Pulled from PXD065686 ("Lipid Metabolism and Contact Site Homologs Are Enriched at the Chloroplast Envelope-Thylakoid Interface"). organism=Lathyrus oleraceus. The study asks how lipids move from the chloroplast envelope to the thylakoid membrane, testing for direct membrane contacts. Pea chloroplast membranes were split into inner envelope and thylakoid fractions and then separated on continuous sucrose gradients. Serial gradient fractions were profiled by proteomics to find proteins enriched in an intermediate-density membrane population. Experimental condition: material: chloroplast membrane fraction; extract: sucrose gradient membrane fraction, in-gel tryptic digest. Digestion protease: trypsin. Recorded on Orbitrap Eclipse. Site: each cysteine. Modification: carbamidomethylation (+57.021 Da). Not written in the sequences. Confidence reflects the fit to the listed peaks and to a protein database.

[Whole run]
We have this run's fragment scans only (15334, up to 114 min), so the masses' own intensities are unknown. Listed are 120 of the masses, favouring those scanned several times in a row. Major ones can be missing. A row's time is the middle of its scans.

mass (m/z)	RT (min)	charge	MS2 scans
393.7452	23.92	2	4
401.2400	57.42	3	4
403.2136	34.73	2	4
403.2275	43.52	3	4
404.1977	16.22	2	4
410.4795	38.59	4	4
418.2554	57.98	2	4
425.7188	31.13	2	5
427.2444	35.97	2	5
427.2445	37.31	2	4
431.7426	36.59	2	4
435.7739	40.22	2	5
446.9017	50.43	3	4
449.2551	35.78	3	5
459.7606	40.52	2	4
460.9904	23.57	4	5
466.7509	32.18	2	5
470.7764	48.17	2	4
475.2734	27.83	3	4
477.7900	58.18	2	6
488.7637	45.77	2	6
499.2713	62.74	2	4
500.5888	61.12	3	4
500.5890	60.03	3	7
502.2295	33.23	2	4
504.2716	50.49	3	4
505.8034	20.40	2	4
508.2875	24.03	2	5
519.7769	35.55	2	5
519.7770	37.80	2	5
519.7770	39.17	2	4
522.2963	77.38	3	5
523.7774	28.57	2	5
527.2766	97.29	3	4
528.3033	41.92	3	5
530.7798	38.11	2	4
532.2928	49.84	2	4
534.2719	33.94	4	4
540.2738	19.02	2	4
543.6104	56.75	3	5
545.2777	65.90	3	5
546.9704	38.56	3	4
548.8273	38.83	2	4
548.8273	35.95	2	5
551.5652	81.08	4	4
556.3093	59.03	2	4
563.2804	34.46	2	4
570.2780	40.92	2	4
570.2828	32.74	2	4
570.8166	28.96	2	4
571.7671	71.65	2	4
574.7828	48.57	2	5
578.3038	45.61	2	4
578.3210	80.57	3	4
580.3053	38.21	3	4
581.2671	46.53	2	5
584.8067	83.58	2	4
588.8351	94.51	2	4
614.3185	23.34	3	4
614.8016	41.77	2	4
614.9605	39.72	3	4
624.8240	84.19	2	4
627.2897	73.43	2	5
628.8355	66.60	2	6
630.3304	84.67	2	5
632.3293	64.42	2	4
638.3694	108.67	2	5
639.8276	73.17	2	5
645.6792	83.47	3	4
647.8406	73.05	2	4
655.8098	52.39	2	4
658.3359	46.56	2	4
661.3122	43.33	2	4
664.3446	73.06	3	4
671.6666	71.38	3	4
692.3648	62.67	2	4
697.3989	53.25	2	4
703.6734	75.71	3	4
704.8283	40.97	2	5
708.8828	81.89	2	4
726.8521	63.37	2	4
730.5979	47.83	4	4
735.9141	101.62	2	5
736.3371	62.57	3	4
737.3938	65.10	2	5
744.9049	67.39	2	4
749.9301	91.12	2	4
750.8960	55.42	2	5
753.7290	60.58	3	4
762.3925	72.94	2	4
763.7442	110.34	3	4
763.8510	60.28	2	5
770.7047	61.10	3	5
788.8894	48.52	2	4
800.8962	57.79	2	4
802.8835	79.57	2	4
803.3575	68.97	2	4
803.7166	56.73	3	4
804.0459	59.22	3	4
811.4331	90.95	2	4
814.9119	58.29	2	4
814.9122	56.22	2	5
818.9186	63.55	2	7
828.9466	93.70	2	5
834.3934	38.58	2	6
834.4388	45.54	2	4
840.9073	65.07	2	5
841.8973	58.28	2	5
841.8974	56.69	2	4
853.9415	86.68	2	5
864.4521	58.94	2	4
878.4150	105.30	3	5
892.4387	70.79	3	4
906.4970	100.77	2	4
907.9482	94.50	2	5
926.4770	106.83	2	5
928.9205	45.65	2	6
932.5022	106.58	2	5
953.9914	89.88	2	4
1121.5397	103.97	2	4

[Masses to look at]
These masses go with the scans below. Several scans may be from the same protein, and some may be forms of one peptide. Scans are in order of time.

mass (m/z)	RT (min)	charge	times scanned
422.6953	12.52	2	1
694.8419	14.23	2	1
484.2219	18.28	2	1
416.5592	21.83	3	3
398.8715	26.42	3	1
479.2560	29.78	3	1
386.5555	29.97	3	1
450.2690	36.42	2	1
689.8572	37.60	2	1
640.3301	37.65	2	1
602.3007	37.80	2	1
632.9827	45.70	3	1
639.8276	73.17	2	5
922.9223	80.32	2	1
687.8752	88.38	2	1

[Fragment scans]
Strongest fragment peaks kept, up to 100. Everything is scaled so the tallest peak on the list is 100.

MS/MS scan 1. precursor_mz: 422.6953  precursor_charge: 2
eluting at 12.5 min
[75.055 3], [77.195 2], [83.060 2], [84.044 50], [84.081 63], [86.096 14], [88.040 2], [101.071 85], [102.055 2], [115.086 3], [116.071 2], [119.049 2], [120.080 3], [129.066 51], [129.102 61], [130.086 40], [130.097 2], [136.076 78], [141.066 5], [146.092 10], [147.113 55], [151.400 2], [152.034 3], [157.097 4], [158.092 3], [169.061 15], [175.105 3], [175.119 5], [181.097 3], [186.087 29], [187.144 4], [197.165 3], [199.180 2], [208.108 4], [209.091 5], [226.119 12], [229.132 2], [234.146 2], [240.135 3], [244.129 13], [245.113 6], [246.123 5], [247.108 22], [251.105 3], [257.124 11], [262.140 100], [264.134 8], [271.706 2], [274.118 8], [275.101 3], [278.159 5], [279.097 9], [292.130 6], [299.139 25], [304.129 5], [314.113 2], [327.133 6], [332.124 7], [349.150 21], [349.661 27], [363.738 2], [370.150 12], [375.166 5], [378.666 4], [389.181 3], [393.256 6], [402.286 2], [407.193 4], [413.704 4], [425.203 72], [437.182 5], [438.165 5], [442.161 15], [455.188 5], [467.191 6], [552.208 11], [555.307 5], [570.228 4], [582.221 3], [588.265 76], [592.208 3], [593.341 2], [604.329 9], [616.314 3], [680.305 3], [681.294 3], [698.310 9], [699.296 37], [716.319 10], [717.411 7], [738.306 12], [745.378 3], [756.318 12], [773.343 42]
ID: AGQYYDK
Posterior probability: 0.99
Source protein: Protein FLUORESCENT IN BLUE LIGHT, chloroplastic (KIW84_045689, A0A9D5AX20)
Explained peaks:
147.113: y1
262.140: y2
425.203: y3
588.265: y4
716.319: y5
773.343: y6
129.066: b2
257.124: b3
129.102: y1-H2O
130.086: y1-NH3
244.129: y2-H2O
245.113: y2-NH3
407.193: y3-H2O
698.310: y5-H2O
699.296: y5-NH3
349.661: y5-H2O^2+
756.318: y6-NH3
378.666: y6-NH3^2+
101.071: a2
229.132: a3
158.092: internal GQ-CO
186.087: internal GQ
251.105: internal YD-CO
264.134: internal QY-CO
279.097: internal YD
292.130: internal QY
299.139: internal YY-CO
327.133: internal YY
349.150: internal GQY
442.161: internal YYD
84.044: imm Q-NH3
84.081: imm K-NH3
88.040: imm D
136.076: imm Y

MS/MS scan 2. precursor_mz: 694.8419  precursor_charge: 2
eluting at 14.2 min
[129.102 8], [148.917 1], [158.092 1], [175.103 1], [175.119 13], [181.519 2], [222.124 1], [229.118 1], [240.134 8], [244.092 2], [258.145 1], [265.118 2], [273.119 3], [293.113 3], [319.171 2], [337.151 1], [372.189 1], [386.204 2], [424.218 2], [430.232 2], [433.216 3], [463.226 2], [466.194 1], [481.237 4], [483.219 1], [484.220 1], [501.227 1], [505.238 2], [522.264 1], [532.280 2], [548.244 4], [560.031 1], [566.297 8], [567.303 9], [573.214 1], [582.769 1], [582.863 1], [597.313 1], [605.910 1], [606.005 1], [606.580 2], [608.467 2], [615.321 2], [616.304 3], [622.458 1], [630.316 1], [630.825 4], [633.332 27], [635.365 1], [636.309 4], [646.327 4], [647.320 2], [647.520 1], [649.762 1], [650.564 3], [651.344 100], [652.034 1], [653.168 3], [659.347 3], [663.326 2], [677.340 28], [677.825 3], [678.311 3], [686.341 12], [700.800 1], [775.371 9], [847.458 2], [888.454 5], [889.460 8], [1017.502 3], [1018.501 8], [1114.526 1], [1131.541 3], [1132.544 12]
ID: EKNEIENVNGSR
Posterior probability: 0.99
Source protein: Uncharacterized protein (KIW84_064008, A0A9D4WBJ9)
Explained peaks:
175.119: y1
319.171: y3
433.216: y4
532.280: y5
646.327: y6
775.371: y7
888.454: y8
1017.502: y9
1131.541: y10
630.316: y11^2+
258.145: b2
372.189: b3
501.227: b4
158.092: y1-NH3
1114.526: y10-NH3
240.134: b2-H2O
483.219: b4-H2O

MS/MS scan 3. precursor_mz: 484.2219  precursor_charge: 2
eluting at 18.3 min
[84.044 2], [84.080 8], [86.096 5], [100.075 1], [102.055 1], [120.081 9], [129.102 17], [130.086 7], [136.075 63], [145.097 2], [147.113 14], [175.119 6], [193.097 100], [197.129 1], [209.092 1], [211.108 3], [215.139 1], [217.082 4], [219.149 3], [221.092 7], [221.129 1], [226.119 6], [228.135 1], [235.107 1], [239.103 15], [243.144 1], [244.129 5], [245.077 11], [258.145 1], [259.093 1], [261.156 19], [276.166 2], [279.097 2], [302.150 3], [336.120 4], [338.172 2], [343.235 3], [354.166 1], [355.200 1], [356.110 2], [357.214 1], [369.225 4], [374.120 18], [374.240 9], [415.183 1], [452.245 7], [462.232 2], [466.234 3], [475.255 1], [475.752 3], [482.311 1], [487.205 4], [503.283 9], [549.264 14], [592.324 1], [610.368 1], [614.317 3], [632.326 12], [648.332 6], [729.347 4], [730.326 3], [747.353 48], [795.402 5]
ID: GYDEELNK
Posterior probability: 0.99
Source protein: Uncharacterized protein (KIW84_064008, A0A9D4WBJ9)
Explained peaks:
147.113: y1
261.156: y2
374.240: y3
503.283: y4
632.326: y5
747.353: y6
221.092: b2
336.120: b3
129.102: y1-H2O
130.086: y1-NH3
243.144: y2-H2O
244.129: y2-NH3
357.214: y3-NH3
614.317: y5-H2O
729.347: y6-H2O
730.326: y6-NH3
193.097: a2
217.082: internal DE-CO
228.135: internal LN
245.077: internal DE
259.093: internal EE
279.097: internal YD
356.110: internal DEE-H2O
374.120: internal DEE
487.205: internal DEEL
84.044: imm E-H2O
84.080: imm K-NH3
86.096: imm L/I
102.055: imm E
136.075: imm Y

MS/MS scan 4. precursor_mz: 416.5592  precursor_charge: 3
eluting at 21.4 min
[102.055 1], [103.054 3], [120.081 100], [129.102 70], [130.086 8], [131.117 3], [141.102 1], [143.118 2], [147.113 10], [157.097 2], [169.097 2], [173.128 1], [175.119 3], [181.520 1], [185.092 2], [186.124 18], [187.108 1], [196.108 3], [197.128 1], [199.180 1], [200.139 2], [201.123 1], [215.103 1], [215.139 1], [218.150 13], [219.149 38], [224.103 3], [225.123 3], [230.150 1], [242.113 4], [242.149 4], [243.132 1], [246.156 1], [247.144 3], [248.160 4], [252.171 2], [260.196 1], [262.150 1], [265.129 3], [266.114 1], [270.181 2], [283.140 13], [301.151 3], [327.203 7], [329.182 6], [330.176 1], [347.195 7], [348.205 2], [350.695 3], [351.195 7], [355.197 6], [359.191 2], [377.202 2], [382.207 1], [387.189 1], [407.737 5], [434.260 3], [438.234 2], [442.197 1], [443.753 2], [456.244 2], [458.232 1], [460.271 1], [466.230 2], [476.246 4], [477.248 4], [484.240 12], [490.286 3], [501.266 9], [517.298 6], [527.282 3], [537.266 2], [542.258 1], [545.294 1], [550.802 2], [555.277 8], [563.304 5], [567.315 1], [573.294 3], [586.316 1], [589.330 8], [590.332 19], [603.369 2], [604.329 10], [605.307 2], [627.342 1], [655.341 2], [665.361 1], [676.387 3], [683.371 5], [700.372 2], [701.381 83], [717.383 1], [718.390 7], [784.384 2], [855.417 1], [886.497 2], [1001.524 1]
ID: FVN[Deamidated]GKPSGIEAK
Posterior probability: 0.99
Source protein: Photosystem II reaction center Psb28 protein (KIW84_061754, A0A9D5A4L6)
Explained peaks:
147.113: y1
218.150: y2
347.195: y3
460.271: y4
517.298: y5
604.329: y6
701.381: y7
351.195: y7^2+
886.497: y9
443.753: y9^2+
1001.524: y10
501.266: y10^2+
550.802: y11^2+
247.144: b2
129.102: y1-H2O
130.086: y1-NH3
200.139: y2-H2O
201.123: y2-NH3
329.182: y3-H2O
586.316: y6-H2O
683.371: y7-H2O
219.149: a2
157.097: internal PS-CO
185.092: internal PS
186.124: internal GK
187.108: internal VN[Deamidated]-CO
215.103: internal VN[Deamidated]
215.139: internal IE-CO
224.103: internal PSG-H2O
225.123: internal IE-H2O
242.113: internal PSG
243.132: internal IE
301.151: internal N[Deamidated]GK
355.197: internal PSGI
387.189: internal SGIE
484.240: internal PSGIE
555.277: internal PSGIEA
102.055: imm E
120.081: imm F

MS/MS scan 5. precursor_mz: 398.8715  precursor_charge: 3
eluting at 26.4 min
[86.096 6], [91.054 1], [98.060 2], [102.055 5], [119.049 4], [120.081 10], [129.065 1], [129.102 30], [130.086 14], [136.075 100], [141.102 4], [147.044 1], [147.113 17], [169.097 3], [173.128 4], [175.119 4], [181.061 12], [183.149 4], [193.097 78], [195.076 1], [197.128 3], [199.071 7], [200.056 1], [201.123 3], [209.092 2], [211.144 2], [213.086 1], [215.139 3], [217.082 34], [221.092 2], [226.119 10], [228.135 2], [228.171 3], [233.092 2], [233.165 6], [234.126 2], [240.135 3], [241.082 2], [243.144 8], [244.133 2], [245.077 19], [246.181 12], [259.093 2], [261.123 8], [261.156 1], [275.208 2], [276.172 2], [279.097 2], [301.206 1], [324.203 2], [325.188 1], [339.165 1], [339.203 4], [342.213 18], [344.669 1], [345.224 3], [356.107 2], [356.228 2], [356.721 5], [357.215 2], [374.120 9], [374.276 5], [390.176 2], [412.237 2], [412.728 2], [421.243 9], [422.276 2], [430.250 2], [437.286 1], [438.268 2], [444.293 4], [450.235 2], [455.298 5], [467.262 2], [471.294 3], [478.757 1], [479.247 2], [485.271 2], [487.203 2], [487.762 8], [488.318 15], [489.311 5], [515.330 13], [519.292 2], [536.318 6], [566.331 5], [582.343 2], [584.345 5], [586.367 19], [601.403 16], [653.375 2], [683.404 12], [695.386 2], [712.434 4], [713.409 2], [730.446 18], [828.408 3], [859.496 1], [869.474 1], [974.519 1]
Against scan 3, the neutral mass is about 227.16 Da heavier. Shared peaks include scan 3's b2 and y1. Moved by the same mass: that scan's y2 to 488.318 (y4 here), y3 to 601.403 (y5 here), y4 to 730.446 (y6 here), y5 to 859.496 (y7 here), y6 to 974.519 (y8 here).
ID: GYDEELNKVK
Posterior probability: 0.99
Source protein: Uncharacterized protein (KIW84_064008, A0A9D4WBJ9)
Explained peaks:
147.113: y1
246.181: y2
374.276: y3
488.318: y4
601.403: y5
301.206: y5^2+
730.446: y6
859.496: y7
430.250: y7^2+
974.519: y8
487.762: y8^2+
221.092: b2
129.102: y1-H2O
130.086: y1-NH3
228.171: y2-H2O
471.294: y4-NH3
712.434: y6-H2O
356.721: y6-H2O^2+
357.215: y6-NH3^2+
421.243: y7-H2O^2+
478.757: y8-H2O^2+
479.247: y8-NH3^2+
193.097: a2
217.082: internal DE-CO
228.135: internal LN
241.082: internal EE-H2O
243.144: internal NK
245.077: internal DE
259.093: internal EE
279.097: internal YD
342.213: internal NKV
356.107: internal DEE-H2O
356.228: internal LNK
374.120: internal DEE
455.298: internal LNKV
485.271: internal ELNK
487.203: internal DEEL
86.096: imm L/I
102.055: imm E
136.075: imm Y

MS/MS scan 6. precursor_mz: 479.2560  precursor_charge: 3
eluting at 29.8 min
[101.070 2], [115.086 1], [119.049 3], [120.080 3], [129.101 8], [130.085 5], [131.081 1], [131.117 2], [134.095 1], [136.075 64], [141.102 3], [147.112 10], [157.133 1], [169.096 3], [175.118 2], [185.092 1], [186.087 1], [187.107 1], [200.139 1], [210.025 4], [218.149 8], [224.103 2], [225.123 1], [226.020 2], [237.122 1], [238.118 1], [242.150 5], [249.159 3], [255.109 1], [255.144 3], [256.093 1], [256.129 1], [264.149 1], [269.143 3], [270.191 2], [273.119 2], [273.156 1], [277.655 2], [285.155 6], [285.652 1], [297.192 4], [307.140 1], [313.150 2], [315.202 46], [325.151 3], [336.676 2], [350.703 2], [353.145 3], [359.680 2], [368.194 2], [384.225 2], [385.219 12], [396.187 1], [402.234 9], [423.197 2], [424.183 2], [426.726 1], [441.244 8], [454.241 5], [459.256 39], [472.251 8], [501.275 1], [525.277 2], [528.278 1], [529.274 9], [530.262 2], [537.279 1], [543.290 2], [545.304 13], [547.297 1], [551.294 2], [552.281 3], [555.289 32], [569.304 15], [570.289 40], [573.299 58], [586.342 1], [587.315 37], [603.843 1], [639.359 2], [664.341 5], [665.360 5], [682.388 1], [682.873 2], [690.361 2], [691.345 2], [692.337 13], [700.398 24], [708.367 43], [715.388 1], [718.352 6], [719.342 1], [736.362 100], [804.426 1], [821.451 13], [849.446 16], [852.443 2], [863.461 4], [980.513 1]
ID: RIDSTYLQGSPAK
Posterior probability: 0.99
Source protein: peptidylprolyl isomerase (KIW84_046351, A0A9D4XLM0)
Explained peaks:
147.112: y1
218.149: y2
315.202: y3
402.234: y4
459.256: y5
587.315: y6
700.398: y7
350.703: y7^2+
863.461: y8
270.191: b2
385.219: b3
472.251: b4
573.299: b5
736.362: b6
849.446: b7
129.101: y1-H2O
130.085: y1-NH3
200.139: y2-H2O
297.192: y3-H2O
384.225: y4-H2O
441.244: y5-H2O
569.304: y6-H2O
570.289: y6-NH3
285.155: y6-H2O^2+
682.388: y7-H2O
368.194: b3-NH3
454.241: b4-H2O
555.289: b5-H2O
718.352: b6-H2O
719.342: b6-NH3
359.680: b6-H2O^2+
552.281: b10-H2O^2+
545.304: a5
708.367: a6
821.451: a7
141.102: internal PA-CO
169.096: internal PA
185.092: internal SP
186.087: internal QG
238.118: internal SPA-H2O
242.150: internal LQ
255.109: internal QGS-H2O
256.129: internal SPA
273.119: internal QGS
313.150: internal GSPA
101.070: imm Q
136.075: imm Y

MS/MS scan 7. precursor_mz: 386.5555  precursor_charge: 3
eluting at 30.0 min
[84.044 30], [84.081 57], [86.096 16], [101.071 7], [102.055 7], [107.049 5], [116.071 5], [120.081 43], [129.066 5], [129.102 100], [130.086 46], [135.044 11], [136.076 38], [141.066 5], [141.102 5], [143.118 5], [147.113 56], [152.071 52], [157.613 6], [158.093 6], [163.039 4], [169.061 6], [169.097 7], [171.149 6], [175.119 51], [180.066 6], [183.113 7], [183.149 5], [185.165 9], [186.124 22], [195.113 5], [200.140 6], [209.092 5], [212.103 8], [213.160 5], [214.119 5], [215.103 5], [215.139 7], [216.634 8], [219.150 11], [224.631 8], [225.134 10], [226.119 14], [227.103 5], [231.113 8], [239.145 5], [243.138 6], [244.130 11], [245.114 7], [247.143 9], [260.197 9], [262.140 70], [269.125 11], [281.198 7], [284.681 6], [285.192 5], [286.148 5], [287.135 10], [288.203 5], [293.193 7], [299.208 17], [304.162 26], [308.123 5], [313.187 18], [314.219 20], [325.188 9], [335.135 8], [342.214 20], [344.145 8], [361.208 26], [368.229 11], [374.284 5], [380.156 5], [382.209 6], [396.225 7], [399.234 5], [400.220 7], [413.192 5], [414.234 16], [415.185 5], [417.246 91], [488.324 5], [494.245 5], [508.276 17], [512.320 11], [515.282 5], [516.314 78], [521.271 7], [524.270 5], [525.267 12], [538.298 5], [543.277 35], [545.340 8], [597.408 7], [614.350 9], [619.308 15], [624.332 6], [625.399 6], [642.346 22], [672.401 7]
ID: KAVDEVVLER
Posterior probability: 0.99
Source protein: Uncharacterized protein (KIW84_064008, A0A9D4WBJ9)
Explained peaks:
175.119: y1
304.162: y2
417.246: y3
516.314: y4
515.282: y9^2+
200.140: b2
299.208: b3
414.234: b4
543.277: b5
642.346: b6
158.093: y1-NH3
286.148: y2-H2O
287.135: y2-NH3
399.234: y3-H2O
400.220: y3-NH3
183.113: b2-NH3
281.198: b3-H2O
141.102: b3-H2O^2+
396.225: b4-H2O
525.267: b5-H2O
624.332: b6-H2O
614.350: a6
344.145: internal VDE
415.185: internal AVDE
84.044: imm E-H2O
84.081: imm K-NH3
86.096: imm L/I
102.055: imm E

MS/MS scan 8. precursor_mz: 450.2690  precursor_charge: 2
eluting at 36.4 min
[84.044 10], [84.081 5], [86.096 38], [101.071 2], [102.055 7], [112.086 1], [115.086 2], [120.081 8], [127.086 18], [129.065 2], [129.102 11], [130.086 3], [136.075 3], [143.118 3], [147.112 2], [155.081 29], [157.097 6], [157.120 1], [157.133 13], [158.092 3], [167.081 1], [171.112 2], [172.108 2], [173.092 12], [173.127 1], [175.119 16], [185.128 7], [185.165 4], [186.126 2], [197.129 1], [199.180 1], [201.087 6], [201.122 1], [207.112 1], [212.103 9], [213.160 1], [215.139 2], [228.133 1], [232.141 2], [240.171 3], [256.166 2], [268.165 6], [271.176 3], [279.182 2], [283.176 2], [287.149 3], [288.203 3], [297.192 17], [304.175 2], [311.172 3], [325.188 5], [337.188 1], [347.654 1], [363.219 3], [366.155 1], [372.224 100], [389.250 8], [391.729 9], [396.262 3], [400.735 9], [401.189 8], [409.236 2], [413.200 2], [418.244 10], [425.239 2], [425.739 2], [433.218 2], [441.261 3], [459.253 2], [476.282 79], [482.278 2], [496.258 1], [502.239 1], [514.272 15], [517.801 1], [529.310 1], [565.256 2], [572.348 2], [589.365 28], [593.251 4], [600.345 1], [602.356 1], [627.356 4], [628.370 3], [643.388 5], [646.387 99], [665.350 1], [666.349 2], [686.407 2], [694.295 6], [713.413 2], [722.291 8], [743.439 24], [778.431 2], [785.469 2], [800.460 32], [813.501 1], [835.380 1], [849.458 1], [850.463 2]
ID: VGPGISTLR
Posterior probability: 0.99
Source protein: Myb-like domain-containing protein (KIW84_054049, A0A9D5AGZ2)
Explained peaks:
175.119: y1
288.203: y2
389.250: y3
476.282: y4
589.365: y5
646.387: y6
743.439: y7
372.224: y7^2+
800.460: y8
400.735: y8^2+
157.097: b2
311.172: b4
158.092: y1-NH3
271.176: y2-NH3
459.253: y4-NH3
628.370: y6-H2O
363.219: y7-H2O^2+
391.729: y8-H2O^2+
129.102: a2
283.176: a4
441.261: precursor-H2O^2+
127.086: internal GP-CO
143.118: internal GI-CO
155.081: internal GP
171.112: internal GI
173.127: internal IS-CO
197.129: internal TL-H2O
201.122: internal IS
212.103: internal GPG
215.139: internal TL
268.165: internal PGI
325.188: internal GPGI
86.096: imm L/I
112.086: imm R-NH3

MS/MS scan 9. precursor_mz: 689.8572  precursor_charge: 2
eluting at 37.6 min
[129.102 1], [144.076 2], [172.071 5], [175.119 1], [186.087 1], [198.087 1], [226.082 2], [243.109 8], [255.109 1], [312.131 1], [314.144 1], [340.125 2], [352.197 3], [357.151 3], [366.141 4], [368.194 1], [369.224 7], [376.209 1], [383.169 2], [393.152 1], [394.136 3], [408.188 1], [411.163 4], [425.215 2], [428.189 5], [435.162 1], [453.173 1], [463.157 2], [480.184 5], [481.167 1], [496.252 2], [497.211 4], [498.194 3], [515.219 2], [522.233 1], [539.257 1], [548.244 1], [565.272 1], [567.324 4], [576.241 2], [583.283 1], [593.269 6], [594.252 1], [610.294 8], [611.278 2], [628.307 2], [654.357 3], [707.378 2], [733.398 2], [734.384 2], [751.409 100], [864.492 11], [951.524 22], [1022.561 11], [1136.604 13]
ID: NGANASIPSPTPPR
Posterior probability: 0.99
Source protein: N-acetyltransferase domain-containing protein (KIW84_023260, A0A9D4YGZ8)
Explained peaks:
175.119: y1
369.224: y3
567.324: y5
654.357: y6
751.409: y7
376.209: y7^2+
864.492: y8
951.524: y9
1022.561: y10
1136.604: y11
172.071: b2
243.109: b3
357.151: b4
428.189: b5
515.219: b6
628.307: b7
352.197: y3-NH3
733.398: y7-H2O
734.384: y7-NH3
226.082: b3-NH3
340.125: b4-NH3
411.163: b5-NH3
497.211: b6-H2O
498.194: b6-NH3
610.294: b7-H2O
611.278: b7-NH3
144.076: a2
186.087: internal AN
314.144: internal GANA

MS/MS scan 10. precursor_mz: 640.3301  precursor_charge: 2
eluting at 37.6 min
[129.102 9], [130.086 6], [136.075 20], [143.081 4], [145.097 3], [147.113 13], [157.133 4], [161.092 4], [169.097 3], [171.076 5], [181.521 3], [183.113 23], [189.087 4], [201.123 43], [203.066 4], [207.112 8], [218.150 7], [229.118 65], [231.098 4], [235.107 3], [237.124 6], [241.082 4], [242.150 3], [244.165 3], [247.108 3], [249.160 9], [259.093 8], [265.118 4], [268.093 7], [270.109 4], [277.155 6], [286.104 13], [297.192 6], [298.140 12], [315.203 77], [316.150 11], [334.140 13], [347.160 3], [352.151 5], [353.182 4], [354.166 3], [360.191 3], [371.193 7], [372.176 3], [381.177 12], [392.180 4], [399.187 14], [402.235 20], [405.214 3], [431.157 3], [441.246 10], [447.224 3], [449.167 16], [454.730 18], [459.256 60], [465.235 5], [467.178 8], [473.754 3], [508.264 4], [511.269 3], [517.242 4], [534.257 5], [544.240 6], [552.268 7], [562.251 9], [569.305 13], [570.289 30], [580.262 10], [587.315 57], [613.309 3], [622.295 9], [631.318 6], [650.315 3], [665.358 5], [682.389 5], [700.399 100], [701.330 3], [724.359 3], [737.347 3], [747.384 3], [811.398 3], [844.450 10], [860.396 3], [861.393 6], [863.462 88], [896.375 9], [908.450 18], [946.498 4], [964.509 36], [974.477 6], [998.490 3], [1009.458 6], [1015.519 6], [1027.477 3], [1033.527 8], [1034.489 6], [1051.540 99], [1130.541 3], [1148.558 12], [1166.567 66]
Compared with scan 6, the neutral mass is about 156.10 Da lighter. Recurring here: that scan's y1, y2, y3, y4, y5, y6, y7 and y8. Shifted by that mass: scan 6's b3 to 229.118 (b2 here), b4 to 316.150 (b3 here), b6 to 580.262 (b5 here).
ID: IDSTYLQGSPAK
Posterior probability: 0.99
Source protein: peptidylprolyl isomerase (KIW84_046351, A0A9D4XLM0)
Explained peaks:
147.113: y1
218.150: y2
315.203: y3
402.235: y4
459.256: y5
587.315: y6
700.399: y7
863.462: y8
964.509: y9
1051.540: y10
1166.567: y11
229.118: b2
316.150: b3
580.262: b5
129.102: y1-H2O
130.086: y1-NH3
297.192: y3-H2O
441.246: y5-H2O
569.305: y6-H2O
570.289: y6-NH3
682.389: y7-H2O
946.498: y9-H2O
473.754: y9-H2O^2+
1033.527: y10-H2O
1148.558: y11-H2O
298.140: b3-H2O
399.187: b4-H2O
562.251: b5-H2O
861.393: b8-NH3
201.123: a2
552.268: a5
161.092: internal ST-CO
169.097: internal PA
171.076: internal ST-H2O
189.087: internal ST
203.066: internal DS
237.124: internal TY-CO
242.150: internal LQ
247.108: internal TY-H2O
249.160: internal YL-CO
265.118: internal TY
277.155: internal YL
334.140: internal STY-H2O
352.151: internal STY
405.214: internal YLQ
465.235: internal STYL
467.178: internal DSTY
136.075: imm Y

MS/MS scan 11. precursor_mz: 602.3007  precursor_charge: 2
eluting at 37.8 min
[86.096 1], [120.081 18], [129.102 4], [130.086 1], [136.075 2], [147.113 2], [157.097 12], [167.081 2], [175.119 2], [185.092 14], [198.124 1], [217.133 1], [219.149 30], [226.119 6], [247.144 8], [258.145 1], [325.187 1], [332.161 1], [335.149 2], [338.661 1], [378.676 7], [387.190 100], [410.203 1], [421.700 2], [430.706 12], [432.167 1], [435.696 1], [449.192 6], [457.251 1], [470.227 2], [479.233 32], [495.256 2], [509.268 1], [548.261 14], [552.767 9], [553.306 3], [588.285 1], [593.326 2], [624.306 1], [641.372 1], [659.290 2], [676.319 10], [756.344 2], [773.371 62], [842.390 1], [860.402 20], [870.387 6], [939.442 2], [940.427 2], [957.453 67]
ID: VFPSPQVNCR
Posterior probability: 0.99
Source protein: Sulfoquinovosyl transferase sqd2 (KIW84_034248, A0A9D4XY39)
Explained peaks:
175.119: y1
335.149: y2
449.192: y3
548.261: y4
676.319: y5
338.661: y5^2+
773.371: y6
387.190: y6^2+
860.402: y7
430.706: y7^2+
957.453: y8
479.233: y8^2+
552.767: y9^2+
247.144: b2
432.167: y3-NH3
659.290: y5-NH3
756.344: y6-NH3
378.676: y6-NH3^2+
842.390: y7-H2O
421.700: y7-H2O^2+
939.442: y8-H2O
940.427: y8-NH3
470.227: y8-H2O^2+
219.149: a2
157.097: internal PS-CO
167.081: internal PS-H2O
185.092: internal PS
198.124: internal PQ-CO
226.119: internal PQ
325.187: internal PQV
332.161: internal FPS
410.203: internal PSPQ
509.268: internal PSPQV
120.081: imm F

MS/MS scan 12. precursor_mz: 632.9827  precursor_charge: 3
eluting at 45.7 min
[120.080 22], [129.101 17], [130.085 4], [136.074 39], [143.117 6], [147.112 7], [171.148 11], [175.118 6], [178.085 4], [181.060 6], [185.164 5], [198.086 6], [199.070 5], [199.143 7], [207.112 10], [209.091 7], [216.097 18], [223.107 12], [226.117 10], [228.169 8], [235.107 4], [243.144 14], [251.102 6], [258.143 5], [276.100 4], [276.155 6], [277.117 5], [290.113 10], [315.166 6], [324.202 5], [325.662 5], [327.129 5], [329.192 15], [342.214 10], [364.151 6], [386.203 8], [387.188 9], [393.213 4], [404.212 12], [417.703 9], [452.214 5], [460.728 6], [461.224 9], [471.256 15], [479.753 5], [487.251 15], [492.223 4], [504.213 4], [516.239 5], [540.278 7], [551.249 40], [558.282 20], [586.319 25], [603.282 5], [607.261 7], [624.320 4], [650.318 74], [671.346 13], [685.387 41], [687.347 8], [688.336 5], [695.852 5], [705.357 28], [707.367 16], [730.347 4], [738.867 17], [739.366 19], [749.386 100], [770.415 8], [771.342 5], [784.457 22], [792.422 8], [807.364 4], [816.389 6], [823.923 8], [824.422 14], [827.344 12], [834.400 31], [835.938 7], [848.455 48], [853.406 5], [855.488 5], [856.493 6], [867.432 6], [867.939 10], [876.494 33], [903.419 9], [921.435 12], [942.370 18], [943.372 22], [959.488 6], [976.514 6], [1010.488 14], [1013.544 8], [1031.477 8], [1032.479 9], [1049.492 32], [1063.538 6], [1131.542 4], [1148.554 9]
ID: NKVESFESQVVVM[Oxidation]QEK
Posterior probability: 0.99
Source protein: Uncharacterized protein (KIW84_064008, A0A9D4WBJ9)
Explained peaks:
147.112: y1
276.155: y2
404.212: y3
551.249: y4
650.318: y5
325.662: y5^2+
749.386: y6
848.455: y7
976.514: y8
1063.538: y9
243.144: b2
342.214: b3
471.256: b4
558.282: b5
705.357: b6
834.400: b7
417.703: b7^2+
921.435: b8
461.224: b8^2+
1049.492: b9
1148.554: b10
624.320: b11^2+
129.101: y1-H2O
130.085: y1-NH3
258.143: y2-H2O
386.203: y3-H2O
387.188: y3-NH3
487.251: y4-CH4SO
586.319: y5-CH4SO
685.387: y6-CH4SO
784.457: y7-CH4SO
959.488: y8-NH3
479.753: y8-H2O^2+
226.117: b2-NH3
324.202: b3-H2O
540.278: b5-H2O
687.347: b6-H2O
688.336: b6-NH3
816.389: b7-H2O
903.419: b8-H2O
452.214: b8-H2O^2+
1031.477: b9-H2O
516.239: b9-H2O^2+
1131.542: b10-NH3
171.148: internal VV-CO
198.086: internal SQ-H2O
199.143: internal VV
207.112: internal SF-CO
216.097: internal SQ
228.169: internal KV
235.107: internal SF
276.100: internal M[Oxidation]Q
277.117: internal FE
315.166: internal SQV
364.151: internal ESF
504.213: internal VM[Oxidation]QE
120.080: imm F
1032.479: b9-H2O isotope

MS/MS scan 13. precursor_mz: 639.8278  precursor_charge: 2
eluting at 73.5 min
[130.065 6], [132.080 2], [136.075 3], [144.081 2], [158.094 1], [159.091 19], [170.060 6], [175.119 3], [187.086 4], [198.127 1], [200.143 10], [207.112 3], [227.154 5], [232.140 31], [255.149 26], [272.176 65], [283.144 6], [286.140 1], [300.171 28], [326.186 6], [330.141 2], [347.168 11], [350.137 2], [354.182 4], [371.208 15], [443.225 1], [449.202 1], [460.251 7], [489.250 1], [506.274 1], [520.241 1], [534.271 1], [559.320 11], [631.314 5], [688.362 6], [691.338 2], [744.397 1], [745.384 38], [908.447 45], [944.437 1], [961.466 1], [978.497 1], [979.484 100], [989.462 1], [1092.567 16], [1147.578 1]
ID: unidentified

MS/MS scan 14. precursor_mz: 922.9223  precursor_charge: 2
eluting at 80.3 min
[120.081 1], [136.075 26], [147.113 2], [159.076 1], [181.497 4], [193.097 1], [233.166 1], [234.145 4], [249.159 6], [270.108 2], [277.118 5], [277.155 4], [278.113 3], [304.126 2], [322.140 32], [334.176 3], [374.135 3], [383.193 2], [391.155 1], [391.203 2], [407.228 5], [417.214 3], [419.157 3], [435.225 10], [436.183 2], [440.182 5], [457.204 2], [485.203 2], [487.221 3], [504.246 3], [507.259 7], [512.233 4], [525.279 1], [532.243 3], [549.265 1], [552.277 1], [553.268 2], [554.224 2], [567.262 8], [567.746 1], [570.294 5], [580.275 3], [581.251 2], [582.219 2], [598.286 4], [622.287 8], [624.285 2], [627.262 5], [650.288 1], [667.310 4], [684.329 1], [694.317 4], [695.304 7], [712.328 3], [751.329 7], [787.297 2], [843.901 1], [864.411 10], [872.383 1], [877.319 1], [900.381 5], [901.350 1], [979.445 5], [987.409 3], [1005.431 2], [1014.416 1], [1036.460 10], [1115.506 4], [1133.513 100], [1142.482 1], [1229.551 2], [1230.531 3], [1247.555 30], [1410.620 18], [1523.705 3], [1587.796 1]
ID: TGYLYNPGDLEDCLSK
Posterior probability: 0.99
Source protein: Sulfoquinovosyl transferase sqd2 (KIW84_034248, A0A9D4XY39)
Explained peaks:
147.113: y1
234.145: y2
507.259: y4
622.287: y5
751.329: y6
864.411: y7
979.445: y8
1036.460: y9
1133.513: y10
567.262: y10^2+
1247.555: y11
624.285: y11^2+
1410.620: y12
1523.705: y13
159.076: b2
322.140: b3
435.225: b4
598.286: b5
712.328: b6
1115.506: y10-H2O
1229.551: y11-H2O
1230.531: y11-NH3
304.126: b3-H2O
417.214: b4-H2O
580.275: b5-H2O
694.317: b6-H2O
695.304: b6-NH3
407.228: a4
570.294: a5
249.159: internal YL-CO
270.108: internal PGD
277.155: internal YL
278.113: internal YN
334.176: internal GYL
383.193: internal PGDL
512.233: internal PGDLE
627.262: internal PGDLED
136.075: imm Y

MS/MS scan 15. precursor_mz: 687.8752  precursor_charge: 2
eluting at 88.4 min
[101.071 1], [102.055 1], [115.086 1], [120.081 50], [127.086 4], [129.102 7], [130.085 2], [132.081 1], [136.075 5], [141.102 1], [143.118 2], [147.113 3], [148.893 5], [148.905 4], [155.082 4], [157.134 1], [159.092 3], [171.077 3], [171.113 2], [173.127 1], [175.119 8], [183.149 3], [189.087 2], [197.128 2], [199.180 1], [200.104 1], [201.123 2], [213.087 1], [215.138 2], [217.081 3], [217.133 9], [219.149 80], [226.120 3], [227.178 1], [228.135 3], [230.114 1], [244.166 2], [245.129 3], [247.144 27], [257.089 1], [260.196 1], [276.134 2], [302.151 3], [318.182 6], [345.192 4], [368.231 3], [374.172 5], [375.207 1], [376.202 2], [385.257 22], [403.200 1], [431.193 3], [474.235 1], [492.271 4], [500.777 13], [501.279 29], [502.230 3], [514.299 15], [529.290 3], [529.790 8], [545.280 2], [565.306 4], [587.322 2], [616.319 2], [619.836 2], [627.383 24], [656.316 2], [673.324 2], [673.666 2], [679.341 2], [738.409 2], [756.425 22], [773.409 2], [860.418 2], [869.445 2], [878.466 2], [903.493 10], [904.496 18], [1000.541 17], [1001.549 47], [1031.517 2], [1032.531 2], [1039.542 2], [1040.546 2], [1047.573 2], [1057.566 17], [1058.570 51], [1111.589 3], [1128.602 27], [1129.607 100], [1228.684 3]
ID: FVAGPFEIEPIR
Posterior probability: 0.99
Source protein: Myb-like domain-containing protein (KIW84_054049, A0A9D5AGZ2)
Explained peaks:
175.119: y1
385.257: y3
514.299: y4
627.383: y5
756.425: y6
903.493: y7
1000.541: y8
500.777: y8^2+
1057.566: y9
529.290: y9^2+
1128.602: y10
247.144: b2
318.182: b3
375.207: b4
368.231: y3-NH3
738.409: y6-H2O
1040.546: y9-NH3
1111.589: y10-NH3
219.149: a2
127.086: internal GP-CO
143.118: internal VA-CO
155.082: internal GP
171.113: internal VA
217.133: internal PF-CO
226.120: internal AGP
228.135: internal VAG
245.129: internal PF
302.151: internal GPF
374.172: internal PFE
431.193: internal GPFE
102.055: imm E
120.081: imm F

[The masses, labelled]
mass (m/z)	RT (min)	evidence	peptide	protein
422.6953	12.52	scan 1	AGQYYDK	Protein FLUORESCENT IN BLUE LIGHT, chloroplastic (A0A9D5AX20)
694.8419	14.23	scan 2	EKNEIENVNGSR	Uncharacterized protein (A0A9D4WBJ9)
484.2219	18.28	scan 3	GYDEELNK	Uncharacterized protein (A0A9D4WBJ9)
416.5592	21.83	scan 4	FVN[Deamidated]GKPSGIEAK	Photosystem II reaction center Psb28 protein (A0A9D5A4L6)
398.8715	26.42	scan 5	GYDEELNKVK	Uncharacterized protein (A0A9D4WBJ9)
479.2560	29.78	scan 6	RIDSTYLQGSPAK	peptidylprolyl isomerase (A0A9D4XLM0)
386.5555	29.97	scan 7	KAVDEVVLER	Uncharacterized protein (A0A9D4WBJ9)
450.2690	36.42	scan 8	VGPGISTLR	Myb-like domain-containing protein (A0A9D5AGZ2)
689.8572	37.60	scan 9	NGANASIPSPTPPR	N-acetyltransferase domain-containing protein (A0A9D4YGZ8)
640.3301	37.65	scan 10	IDSTYLQGSPAK	peptidylprolyl isomerase (A0A9D4XLM0)
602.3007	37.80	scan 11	VFPSPQVNCR	Sulfoquinovosyl transferase sqd2 (A0A9D4XY39)
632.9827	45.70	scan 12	NKVESFESQVVVM[Oxidation]QEK	Uncharacterized protein (A0A9D4WBJ9)
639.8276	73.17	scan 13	no label	-
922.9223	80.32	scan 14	TGYLYNPGDLEDCLSK	Sulfoquinovosyl transferase sqd2 (A0A9D4XY39)
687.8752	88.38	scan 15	FVAGPFEIEPIR	Myb-like domain-containing protein (A0A9D5AGZ2)

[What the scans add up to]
- Scans 2, 3, 5, 7 and 12: 5 peptides of Uncharacterized protein (KIW84_064008, A0A9D4WBJ9). These scans cover residues 190-201, 378-393, 406-415 and 421-430 of its 686 residues.
- Scans 6 and 10: 2 peptides of peptidylprolyl isomerase (KIW84_046351, A0A9D4XLM0). These scans cover residues 167-179 of its 254 residues.
- Scans 8 and 15: 2 peptides of Myb-like domain-containing protein (KIW84_054049, A0A9D5AGZ2). These scans cover residues 200-211 and 657-665 of its 867 residues.
- Scans 11 and 14: 2 peptides of Sulfoquinovosyl transferase sqd2 (KIW84_034248, A0A9D4XY39). These scans cover residues 423-438 and 502-511 of its 511 residues.